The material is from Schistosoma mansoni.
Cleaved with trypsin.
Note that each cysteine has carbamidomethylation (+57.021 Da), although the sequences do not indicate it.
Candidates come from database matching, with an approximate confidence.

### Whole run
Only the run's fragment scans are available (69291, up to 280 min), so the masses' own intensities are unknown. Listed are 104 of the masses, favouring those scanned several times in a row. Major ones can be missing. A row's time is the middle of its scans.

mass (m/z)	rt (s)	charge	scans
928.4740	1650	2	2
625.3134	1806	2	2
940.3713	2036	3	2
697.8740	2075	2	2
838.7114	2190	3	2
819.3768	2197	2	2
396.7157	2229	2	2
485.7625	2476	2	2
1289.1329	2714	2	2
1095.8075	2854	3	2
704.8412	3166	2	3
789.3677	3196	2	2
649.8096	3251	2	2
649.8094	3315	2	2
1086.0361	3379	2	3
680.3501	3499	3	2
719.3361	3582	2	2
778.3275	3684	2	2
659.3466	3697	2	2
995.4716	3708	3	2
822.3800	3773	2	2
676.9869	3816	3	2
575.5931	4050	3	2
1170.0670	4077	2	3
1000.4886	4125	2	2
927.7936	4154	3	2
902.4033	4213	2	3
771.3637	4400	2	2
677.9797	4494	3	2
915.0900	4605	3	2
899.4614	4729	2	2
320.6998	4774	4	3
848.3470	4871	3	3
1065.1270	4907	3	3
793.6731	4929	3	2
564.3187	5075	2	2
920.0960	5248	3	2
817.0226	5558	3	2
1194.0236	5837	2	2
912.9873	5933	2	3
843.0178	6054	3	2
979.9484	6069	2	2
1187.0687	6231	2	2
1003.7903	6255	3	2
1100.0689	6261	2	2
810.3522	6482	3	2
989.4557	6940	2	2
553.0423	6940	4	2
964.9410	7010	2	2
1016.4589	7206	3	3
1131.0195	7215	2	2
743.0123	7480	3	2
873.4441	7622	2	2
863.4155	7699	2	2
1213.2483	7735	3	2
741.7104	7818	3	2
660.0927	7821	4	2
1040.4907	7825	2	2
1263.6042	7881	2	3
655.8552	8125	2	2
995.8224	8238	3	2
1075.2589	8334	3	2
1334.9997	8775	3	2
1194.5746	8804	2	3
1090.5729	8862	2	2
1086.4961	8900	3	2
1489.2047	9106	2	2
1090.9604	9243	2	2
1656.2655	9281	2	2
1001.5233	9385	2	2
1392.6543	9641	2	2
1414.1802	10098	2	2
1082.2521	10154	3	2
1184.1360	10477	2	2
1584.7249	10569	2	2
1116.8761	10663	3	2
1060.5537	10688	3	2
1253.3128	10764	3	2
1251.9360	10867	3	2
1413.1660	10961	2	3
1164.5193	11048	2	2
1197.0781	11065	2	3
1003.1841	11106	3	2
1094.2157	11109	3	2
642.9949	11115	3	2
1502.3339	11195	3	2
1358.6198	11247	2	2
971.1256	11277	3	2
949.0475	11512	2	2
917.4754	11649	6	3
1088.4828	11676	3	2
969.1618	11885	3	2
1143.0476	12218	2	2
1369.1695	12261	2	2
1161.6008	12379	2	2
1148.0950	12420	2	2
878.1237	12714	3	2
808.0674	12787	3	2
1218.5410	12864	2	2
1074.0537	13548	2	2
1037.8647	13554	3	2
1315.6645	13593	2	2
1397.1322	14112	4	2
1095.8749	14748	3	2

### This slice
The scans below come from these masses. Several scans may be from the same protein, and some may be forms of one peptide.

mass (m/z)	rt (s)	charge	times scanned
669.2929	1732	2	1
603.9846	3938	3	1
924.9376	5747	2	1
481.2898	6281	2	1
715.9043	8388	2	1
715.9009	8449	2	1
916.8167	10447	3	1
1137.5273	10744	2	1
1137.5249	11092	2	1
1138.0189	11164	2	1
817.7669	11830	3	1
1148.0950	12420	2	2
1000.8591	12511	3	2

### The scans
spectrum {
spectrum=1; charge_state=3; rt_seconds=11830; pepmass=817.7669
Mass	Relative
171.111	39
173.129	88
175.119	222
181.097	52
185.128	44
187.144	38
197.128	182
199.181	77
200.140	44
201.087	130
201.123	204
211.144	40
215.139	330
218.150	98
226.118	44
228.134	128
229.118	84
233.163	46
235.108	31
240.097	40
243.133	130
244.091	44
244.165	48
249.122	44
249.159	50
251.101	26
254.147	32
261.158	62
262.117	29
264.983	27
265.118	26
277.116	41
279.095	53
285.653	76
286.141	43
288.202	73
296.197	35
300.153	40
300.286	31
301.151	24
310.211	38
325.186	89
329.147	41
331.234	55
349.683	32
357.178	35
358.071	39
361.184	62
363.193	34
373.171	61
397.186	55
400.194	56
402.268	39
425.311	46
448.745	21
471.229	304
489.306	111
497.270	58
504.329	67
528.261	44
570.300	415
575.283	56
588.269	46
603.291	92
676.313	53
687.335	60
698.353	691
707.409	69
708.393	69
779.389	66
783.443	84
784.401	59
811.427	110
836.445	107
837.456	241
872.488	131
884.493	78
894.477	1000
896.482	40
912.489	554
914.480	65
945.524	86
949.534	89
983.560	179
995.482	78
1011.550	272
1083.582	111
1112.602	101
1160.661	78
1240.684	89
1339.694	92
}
Fragment matches:
894.477	b9-H2O
698.353	b7
912.489	b9
570.300	b6
215.139	int. LT
471.229	b5
1011.550	b10
201.123	y2-NH3
197.128	int. LT-H2O
983.560	a10
201.087	int. AE
243.133	int. IE
228.134	int. VQ
489.306	y5
836.445	y8
1112.602	y10
218.150	y2
1339.694	b13
949.534	y9
884.493	a9
285.653	b6²⁺
707.409	y7
497.270	b10-H2O²⁺
400.194	b4
331.234	y3
185.128	int. AL
200.140	y2-H2O
244.091	int. GAD
286.141	int. DAV
329.147	int. AEQ
300.153	int. VAE
171.111	int. AV
402.268	y4
187.144	int. LT-CO
357.178	int. ADAV
349.683	b7²⁺
235.108	int. FS
Rank 1: RGADAVQLTVAEQYIEAFSALAK (confidence 99%)

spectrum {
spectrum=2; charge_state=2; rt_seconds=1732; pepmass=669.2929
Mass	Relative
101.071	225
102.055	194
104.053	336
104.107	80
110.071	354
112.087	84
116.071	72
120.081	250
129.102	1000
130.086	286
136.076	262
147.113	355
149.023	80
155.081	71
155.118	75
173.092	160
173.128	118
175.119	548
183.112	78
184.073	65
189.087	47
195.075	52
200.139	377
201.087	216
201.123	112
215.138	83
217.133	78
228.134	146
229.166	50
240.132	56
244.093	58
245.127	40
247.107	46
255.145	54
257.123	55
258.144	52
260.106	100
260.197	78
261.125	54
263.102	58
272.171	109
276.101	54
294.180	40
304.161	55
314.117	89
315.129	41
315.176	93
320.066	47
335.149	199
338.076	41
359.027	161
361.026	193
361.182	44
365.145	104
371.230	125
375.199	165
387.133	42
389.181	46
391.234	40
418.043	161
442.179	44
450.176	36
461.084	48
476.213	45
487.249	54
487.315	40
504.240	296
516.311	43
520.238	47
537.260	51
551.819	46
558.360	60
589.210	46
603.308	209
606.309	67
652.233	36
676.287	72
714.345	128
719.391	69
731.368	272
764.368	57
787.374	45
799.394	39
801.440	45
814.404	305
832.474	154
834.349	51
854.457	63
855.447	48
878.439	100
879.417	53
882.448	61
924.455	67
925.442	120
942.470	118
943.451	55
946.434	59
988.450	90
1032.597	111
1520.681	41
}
Fragment matches:
175.119	y1
104.053	M immonium
814.404	y7-CH4SO
504.240	y4
731.368	y6
101.071	Q immonium
201.087	b2
603.308	y5
102.055	a1
375.199	y3
173.092	a2
714.345	y6-NH3
988.450	y8-H2O
314.117	b3-H2O
112.087	R-NH3 immonium
304.161	y2
834.349	b7
589.210	b5-H2O
442.179	b4-H2O
Rank 1: EAMQM[Oxidation]QVEAER (confidence 99%)

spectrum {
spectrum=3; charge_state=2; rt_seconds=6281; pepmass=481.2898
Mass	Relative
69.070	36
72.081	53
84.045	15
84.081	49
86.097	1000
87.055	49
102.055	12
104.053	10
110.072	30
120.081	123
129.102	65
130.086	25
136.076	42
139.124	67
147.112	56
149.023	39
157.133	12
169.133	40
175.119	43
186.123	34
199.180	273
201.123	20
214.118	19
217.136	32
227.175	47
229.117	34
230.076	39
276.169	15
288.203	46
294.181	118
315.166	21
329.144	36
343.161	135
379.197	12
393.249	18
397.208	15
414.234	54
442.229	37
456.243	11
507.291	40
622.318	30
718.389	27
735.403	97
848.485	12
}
Fragment matches:
86.097	L/I immonium
199.180	a2
343.161	int. LDN
120.081	F immonium
294.181	y2
735.403	y6
129.102	y1-H2O
147.112	y1
72.081	V immonium
87.055	N immonium
84.081	K-NH3 immonium
227.175	b2
507.291	y4
230.076	int. DN
442.229	int. LDNV
329.144	int. DNV
186.123	int. NV-CO
229.117	int. LD
622.318	y5
130.086	y1-NH3
201.123	int. LD-CO
214.118	int. NV
393.249	y3
276.169	y2-H2O
848.485	y7
456.243	int. ILDN
Rank 1: IILDNVFK (confidence 99%)

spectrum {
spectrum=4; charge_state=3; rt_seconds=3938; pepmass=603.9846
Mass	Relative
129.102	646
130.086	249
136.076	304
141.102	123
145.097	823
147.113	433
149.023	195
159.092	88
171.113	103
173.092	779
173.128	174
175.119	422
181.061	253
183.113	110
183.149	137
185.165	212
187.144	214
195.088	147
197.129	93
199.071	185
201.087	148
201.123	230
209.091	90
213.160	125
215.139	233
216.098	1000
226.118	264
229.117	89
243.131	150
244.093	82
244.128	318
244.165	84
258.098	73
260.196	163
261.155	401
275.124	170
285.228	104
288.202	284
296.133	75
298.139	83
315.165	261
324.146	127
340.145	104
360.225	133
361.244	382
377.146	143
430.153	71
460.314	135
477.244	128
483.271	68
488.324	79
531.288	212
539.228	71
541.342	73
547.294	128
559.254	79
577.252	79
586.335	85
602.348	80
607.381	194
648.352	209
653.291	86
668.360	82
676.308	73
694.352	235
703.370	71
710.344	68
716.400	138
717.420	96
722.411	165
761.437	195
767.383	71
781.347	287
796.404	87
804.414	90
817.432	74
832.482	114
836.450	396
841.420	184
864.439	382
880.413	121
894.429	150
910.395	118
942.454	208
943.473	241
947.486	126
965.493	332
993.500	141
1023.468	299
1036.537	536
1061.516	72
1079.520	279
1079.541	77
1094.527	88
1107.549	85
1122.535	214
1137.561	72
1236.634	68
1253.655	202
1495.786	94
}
Fragment matches:
216.098	b2
129.102	y1-H2O
147.113	y1
261.155	y2
244.128	y2-NH3
315.165	b3
130.086	y1-NH3
1253.655	y11
199.071	b2-NH3
360.225	y3
1495.786	y13
298.139	b3-NH3
602.348	y5
1236.634	y11-NH3
Rank 1: SQVLESEGHQIEIVNK (confidence 90%)

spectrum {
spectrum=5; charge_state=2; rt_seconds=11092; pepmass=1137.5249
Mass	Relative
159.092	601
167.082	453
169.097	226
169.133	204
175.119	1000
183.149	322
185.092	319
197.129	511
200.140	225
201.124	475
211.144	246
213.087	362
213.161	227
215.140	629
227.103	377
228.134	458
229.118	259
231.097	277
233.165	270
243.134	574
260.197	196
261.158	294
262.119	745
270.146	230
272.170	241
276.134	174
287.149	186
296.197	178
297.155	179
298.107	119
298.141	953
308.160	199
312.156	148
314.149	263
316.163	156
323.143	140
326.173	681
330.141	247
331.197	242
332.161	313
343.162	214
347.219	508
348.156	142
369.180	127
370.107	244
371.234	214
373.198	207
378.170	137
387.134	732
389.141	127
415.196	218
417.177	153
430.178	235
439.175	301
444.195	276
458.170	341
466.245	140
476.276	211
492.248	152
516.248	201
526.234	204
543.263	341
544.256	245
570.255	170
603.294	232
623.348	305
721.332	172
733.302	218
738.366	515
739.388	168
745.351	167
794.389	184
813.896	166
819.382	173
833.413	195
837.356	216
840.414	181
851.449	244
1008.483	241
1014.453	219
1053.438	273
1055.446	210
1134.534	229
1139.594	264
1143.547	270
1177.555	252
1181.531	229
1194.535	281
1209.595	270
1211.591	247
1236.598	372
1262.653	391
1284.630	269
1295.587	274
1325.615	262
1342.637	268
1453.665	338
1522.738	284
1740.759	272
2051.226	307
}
Fragment matches:
738.366	y6
543.263	b5-H2O
623.348	y5
444.195	b4-H2O
1209.595	y11
330.141	b3-H2O
851.449	y7
371.234	y3-H2O
476.276	y4
260.197	y2
721.332	y6-NH3
348.156	b3
Rank 1: EAFNVFDQNGDSVIDFSEIK (confidence 90%)

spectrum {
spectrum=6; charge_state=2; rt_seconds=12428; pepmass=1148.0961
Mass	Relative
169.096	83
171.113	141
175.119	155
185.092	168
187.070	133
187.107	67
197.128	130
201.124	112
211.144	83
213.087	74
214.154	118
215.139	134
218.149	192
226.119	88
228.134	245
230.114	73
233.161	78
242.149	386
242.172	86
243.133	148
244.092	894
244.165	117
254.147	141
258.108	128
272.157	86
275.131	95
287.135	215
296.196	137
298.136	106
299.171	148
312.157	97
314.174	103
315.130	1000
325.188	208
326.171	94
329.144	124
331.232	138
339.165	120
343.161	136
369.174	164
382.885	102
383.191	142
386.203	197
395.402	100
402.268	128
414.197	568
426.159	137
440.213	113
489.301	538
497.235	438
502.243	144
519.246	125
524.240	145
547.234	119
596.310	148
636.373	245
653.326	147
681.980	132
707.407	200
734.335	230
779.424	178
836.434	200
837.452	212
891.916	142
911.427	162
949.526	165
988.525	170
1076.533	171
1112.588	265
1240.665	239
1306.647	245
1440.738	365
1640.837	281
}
Relative to scan 1, the neutral mass is about 156.10 Da lighter. Shared peaks include that scan's y2, y3, y4, y5, y7, y9 and y10. Shifted by that mass: that scan's b4 to 244.092 (b3 here), b5 to 315.130 (b4 here), b6 to 414.197 (b5 here).
Fragment matches:
315.130	b4
244.092	b3
414.197	b5
489.301	y5
242.149	int. QL
1440.738	y13
1640.837	y15
1112.588	y10
228.134	int. VQ
636.373	y6
1240.665	y11
287.135	a4
837.452	b9-H2O
707.407	y7
386.203	a5
218.149	y2
949.526	y9
299.171	int. AVQ
243.133	int. IE
524.240	b6-H2O
171.113	int. AV
254.147	int. TVA-H2O
331.232	y3
215.139	int. LT
187.070	int. AD
197.128	int. LT-H2O
402.268	y4
258.108	int. EQ
329.144	int. AEQ
214.154	int. QL-CO
201.124	y2-NH3
272.157	int. TVA
230.114	int. EQ-CO
Rank 1: GADAVQLTVAEQYIEAFSALAK (confidence 99%)

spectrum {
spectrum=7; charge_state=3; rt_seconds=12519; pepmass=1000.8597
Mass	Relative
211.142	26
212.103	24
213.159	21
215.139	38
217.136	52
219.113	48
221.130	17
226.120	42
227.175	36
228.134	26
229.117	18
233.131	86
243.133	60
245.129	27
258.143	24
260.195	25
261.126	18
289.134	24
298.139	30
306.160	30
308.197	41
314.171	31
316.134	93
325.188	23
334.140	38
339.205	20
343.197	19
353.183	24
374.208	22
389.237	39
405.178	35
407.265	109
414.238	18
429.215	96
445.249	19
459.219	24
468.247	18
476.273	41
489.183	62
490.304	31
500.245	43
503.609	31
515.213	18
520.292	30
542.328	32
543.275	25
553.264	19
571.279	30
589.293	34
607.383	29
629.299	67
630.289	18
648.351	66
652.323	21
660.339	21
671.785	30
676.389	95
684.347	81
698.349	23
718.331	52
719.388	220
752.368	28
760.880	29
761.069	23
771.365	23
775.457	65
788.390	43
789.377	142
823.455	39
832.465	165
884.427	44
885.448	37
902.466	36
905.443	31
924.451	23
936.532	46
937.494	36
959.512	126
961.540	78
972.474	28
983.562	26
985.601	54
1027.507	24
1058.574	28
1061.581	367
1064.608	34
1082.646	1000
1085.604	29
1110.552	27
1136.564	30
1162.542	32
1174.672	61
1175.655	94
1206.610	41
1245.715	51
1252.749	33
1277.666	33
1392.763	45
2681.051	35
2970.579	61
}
Fragment matches:
1061.581	y9
719.388	y6
832.465	y7
648.351	y5
1174.672	y10
1245.715	y11
1392.763	y12
905.443	b17-NH3²⁺
306.160	y2
520.292	y4
211.142	b2-NH3
289.134	y2-NH3
325.188	b3-NH3
374.208	int. PYL
343.197	int. ITQ
445.249	int. PYLA
414.238	int. AITQ
Rank 1: VKNPYLASYGVSEAEFAITQLAQTIMR (confidence 90%)

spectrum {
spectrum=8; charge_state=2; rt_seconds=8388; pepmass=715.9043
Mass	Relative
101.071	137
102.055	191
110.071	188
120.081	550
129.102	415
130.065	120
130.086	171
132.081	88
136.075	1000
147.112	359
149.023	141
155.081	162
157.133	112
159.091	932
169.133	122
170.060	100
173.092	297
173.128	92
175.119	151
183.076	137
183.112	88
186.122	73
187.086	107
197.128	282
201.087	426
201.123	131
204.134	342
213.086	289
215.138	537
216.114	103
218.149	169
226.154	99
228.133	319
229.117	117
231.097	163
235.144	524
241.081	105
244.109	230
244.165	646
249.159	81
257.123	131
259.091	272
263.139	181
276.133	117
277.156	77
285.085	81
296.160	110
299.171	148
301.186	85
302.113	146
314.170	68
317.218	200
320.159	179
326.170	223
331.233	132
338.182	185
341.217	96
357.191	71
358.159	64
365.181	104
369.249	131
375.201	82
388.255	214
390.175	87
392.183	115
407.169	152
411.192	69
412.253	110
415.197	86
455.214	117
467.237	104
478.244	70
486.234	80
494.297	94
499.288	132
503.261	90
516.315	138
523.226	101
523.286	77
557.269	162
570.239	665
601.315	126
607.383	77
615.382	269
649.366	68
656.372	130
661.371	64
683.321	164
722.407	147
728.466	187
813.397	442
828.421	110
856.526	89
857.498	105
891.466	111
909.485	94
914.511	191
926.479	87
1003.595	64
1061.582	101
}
Fragment matches:
120.081	F immonium
201.087	b2
129.102	y1-H2O
147.112	y1
204.134	y2
173.092	a2
615.382	y6
388.255	y4
317.218	y3
102.055	a1
728.466	y7
130.086	y1-NH3
557.269	b5-H2O
299.171	int. ALN
516.315	y5
183.076	b2-H2O
101.071	Q immonium
499.288	y5-NH3
296.160	b3-H2O
412.253	int. IVQA
341.217	int. QIV
503.261	int. LNFQ
856.526	y8
390.175	int. NFQ
375.201	int. LNF
186.122	y2-H2O
411.192	b4-NH3
314.170	b3
1003.595	y9
Rank 1: EALNFQIVQALGK (confidence 99%)

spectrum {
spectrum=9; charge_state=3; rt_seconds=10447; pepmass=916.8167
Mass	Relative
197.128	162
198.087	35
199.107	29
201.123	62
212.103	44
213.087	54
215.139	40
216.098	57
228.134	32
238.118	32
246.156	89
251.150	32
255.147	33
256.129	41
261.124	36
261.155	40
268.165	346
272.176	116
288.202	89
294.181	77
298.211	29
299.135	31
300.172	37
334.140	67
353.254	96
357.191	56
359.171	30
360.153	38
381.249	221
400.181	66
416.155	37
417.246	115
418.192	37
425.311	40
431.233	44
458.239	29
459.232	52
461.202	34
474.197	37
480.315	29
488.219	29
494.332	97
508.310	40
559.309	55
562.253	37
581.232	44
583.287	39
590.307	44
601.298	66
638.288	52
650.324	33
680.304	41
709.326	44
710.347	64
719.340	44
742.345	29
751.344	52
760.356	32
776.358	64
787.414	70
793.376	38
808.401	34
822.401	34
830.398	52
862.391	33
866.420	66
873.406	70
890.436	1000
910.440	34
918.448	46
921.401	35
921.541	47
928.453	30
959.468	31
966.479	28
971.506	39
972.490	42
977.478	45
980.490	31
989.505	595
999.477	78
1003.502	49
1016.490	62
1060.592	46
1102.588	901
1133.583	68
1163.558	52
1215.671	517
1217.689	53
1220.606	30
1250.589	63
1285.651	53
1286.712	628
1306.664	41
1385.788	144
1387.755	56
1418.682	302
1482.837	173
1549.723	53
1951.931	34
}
Fragment matches:
294.181	y2
1133.583	b11-H2O
400.181	b4-H2O
921.541	y8
508.310	y4
418.192	b4
299.135	b3-H2O
Rank 1: TTNTVLLPSHSGDVASM[Oxidation]VTQALTIFK with an M+1 precursor (confidence 30%); none of these (confidence 70%)

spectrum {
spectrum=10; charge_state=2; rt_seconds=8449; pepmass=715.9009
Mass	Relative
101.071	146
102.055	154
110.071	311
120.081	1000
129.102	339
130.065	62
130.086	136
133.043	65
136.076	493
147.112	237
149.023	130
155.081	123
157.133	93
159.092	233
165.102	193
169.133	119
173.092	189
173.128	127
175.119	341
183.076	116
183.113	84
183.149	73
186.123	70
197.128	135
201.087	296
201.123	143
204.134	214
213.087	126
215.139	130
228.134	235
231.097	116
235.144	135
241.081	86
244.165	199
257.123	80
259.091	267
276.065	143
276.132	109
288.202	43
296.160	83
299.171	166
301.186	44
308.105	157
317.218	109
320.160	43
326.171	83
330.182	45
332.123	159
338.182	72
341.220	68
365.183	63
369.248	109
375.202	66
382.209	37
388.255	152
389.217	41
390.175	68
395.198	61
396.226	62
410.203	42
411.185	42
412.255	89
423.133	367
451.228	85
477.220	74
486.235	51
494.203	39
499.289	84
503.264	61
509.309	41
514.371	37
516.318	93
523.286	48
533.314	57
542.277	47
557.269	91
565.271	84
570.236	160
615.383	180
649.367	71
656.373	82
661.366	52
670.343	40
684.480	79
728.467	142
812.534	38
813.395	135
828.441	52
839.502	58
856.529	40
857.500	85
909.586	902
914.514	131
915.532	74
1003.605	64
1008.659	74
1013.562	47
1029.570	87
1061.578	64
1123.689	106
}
The same precursor as scan 8. Shared peaks include that scan's y1, y2, y3, y4, y5, y6, y7 and y8.
Fragment matches:
120.081	F immonium
129.102	y1-H2O
201.087	b2
147.112	y1
204.134	y2
173.092	a2
615.383	y6
299.171	int. ALN
102.055	a1
388.255	y4
101.071	Q immonium
728.467	y7
130.086	y1-NH3
183.076	b2-H2O
317.218	y3
516.318	y5
557.269	b5-H2O
412.255	int. IVQA
499.289	y5-NH3
296.160	b3-H2O
186.123	y2-H2O
341.220	int. QIV
390.175	int. NFQ
375.202	int. LNF
503.264	int. LNFQ
839.502	y8-NH3
411.185	b4-NH3
410.203	b4-H2O
389.217	int. FQI
856.529	y8
Rank 1: EALNFQIVQALGK (confidence 99%)

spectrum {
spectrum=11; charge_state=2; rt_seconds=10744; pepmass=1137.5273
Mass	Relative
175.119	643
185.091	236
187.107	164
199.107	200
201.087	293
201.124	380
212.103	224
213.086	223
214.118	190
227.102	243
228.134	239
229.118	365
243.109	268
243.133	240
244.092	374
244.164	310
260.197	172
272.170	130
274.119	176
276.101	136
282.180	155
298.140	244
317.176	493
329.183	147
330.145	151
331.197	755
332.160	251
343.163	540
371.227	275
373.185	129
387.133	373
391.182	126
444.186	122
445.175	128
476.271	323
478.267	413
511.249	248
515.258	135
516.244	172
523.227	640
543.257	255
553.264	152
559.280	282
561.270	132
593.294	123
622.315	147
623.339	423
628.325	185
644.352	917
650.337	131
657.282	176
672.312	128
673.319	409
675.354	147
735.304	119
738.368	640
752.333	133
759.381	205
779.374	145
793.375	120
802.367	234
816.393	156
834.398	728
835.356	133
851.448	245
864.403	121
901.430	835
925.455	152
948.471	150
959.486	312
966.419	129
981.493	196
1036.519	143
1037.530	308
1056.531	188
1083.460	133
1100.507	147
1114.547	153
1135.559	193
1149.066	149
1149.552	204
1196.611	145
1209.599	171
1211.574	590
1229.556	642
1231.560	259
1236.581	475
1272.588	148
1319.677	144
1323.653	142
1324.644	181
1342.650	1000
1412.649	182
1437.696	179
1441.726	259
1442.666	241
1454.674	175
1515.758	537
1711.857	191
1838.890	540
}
Same precursor as scan 5, but 6 min earlier. Shared peaks include scan 5's y2, y4, y5, y6, y7 and y11.
Fragment matches:
738.368	y6
623.339	y5
476.271	y4
201.087	b2
371.227	y3-H2O
543.257	b5-H2O
851.448	y7
1135.559	y10-NH3
260.197	y2
1209.599	y11
330.145	b3-H2O
1323.653	y12
561.270	b5
445.175	b4-NH3
444.186	b4-H2O
Rank 1: EAFNVFDQNGDSVIDFSEIK (confidence 90%)

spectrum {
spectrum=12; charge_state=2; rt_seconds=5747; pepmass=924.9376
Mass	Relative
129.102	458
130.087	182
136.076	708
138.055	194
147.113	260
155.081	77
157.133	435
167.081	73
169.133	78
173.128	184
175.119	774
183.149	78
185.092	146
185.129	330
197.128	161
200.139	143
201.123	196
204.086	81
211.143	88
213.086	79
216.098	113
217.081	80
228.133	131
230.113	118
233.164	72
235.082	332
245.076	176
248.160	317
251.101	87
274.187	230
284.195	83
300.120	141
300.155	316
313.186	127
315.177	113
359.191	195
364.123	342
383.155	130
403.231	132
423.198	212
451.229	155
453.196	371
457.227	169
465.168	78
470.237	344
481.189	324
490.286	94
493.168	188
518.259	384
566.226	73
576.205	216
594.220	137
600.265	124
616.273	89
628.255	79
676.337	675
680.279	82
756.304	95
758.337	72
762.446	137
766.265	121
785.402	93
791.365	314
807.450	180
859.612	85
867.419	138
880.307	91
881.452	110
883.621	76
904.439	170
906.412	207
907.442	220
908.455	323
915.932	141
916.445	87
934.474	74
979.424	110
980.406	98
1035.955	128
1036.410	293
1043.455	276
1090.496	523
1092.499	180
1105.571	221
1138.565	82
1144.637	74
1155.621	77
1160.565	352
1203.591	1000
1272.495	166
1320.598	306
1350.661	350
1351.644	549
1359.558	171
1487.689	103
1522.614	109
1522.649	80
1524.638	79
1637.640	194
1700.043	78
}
Fragment matches:
1203.591	y11
175.119	y1
1090.496	y10
518.259	y4
1350.661	y12
481.189	b4-NH3
300.155	int. LGE
274.187	y2
904.439	y8
915.932	p-NH3²⁺
403.231	y3
230.113	b2
1487.689	y13
628.255	b5-NH3
213.086	b2-NH3
Rank 1: QTMHFLGEAVTDDEVR with an M+1 precursor (confidence 99%)

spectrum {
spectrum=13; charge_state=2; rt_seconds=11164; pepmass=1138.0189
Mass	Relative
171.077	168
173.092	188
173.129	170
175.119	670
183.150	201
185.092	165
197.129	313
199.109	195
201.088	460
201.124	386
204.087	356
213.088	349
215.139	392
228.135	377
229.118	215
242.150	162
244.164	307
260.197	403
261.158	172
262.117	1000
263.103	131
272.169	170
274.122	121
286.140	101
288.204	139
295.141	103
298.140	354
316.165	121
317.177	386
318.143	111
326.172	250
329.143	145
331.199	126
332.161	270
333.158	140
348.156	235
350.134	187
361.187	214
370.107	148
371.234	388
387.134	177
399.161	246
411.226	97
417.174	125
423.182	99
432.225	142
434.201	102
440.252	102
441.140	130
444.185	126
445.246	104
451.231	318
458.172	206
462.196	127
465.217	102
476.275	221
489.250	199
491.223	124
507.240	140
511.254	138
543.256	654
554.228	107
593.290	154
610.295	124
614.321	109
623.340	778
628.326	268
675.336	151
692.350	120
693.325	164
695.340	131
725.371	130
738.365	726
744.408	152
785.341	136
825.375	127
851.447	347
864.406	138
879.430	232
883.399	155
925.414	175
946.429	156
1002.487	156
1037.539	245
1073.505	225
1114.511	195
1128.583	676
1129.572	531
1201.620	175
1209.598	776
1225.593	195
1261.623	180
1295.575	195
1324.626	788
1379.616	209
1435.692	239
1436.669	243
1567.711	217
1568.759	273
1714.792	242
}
Relative to scan 11, this peptide measures about 0.98 Da heavier. Recurring here: scan 11's b2, y2, y4, y5, y6, y7 and y11. Moved by the same mass: scan 11's y12 to 1324.626.
Fragment matches:
1324.626	y12
623.340	y5
1209.598	y11
738.365	y6
543.256	b5-H2O
201.088	b2
260.197	y2
371.234	y3-H2O
851.447	y7
1037.539	y9
1714.792	y15
348.156	b3
1073.505	y19²⁺
476.275	y4
1567.711	y14
361.187	int. FNV
173.092	a2
350.134	int. DFS
432.225	int. AFNV
333.158	int. AFN
462.196	b4
444.185	b4-H2O
434.201	a4
Rank 1: EAFNVFDQN[Deamidated]GDSVIDFSEIK (confidence 99%)

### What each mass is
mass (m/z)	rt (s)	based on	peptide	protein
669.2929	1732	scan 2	EAMQM[Oxidation]QVEAER	SPFH domain / Band 7 family protein, putative (A0A3Q0KHL1)
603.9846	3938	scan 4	SQVLESEGHQIEIVNK	SPFH domain / Band 7 family protein, putative (A0A3Q0KHL1)
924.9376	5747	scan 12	QTMHFLGEAVTDDEVR with an M+1 precursor	Calmodulin (A0A3Q0KM81)
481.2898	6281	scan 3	IILDNVFK	SPFH domain / Band 7 family protein, putative (A0A3Q0KHL1)
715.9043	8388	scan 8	EALNFQIVQALGK	SPFH domain / Band 7 family protein, putative (A0A3Q0KHL1)
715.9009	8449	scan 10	EALNFQIVQALGK	SPFH domain / Band 7 family protein, putative (A0A3Q0KHL1)
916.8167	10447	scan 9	TTNTVLLPSHSGDVASM[Oxidation]VTQALTIFK with an M+1 precursor (only a guess)	SPFH domain / Band 7 family protein, putative (A0A3Q0KHL1), if the peptide is right
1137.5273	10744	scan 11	EAFNVFDQNGDSVIDFSEIK	Calmodulin (A0A3Q0KM81)
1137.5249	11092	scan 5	EAFNVFDQNGDSVIDFSEIK	Calmodulin (A0A3Q0KM81)
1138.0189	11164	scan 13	EAFNVFDQN[Deamidated]GDSVIDFSEIK	Calmodulin (A0A3Q0KM81)
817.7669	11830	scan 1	RGADAVQLTVAEQYIEAFSALAK	SPFH domain / Band 7 family protein, putative (A0A3Q0KHL1)
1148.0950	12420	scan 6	GADAVQLTVAEQYIEAFSALAK	SPFH domain / Band 7 family protein, putative (A0A3Q0KHL1)
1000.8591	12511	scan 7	VKNPYLASYGVSEAEFAITQLAQTIMR	SPFH domain / Band 7 family protein, putative (A0A3Q0KHL1)

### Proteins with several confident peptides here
- Scans 1, 2, 3, 4, 6, 7, 8 and 10: 7 peptides of SPFH domain / Band 7 family protein, putative (A0A3Q0KHL1). These scans cover residues 104-130, 136-143, 146-158, 183-193, 219-234 and 264-286 of its 392 residues. Scan 9 may belong here too.
- Scans 5, 11, 12 and 13: 2 peptides of Calmodulin (A0A3Q0KM81). These scans cover residues 92-127 of its 164 residues.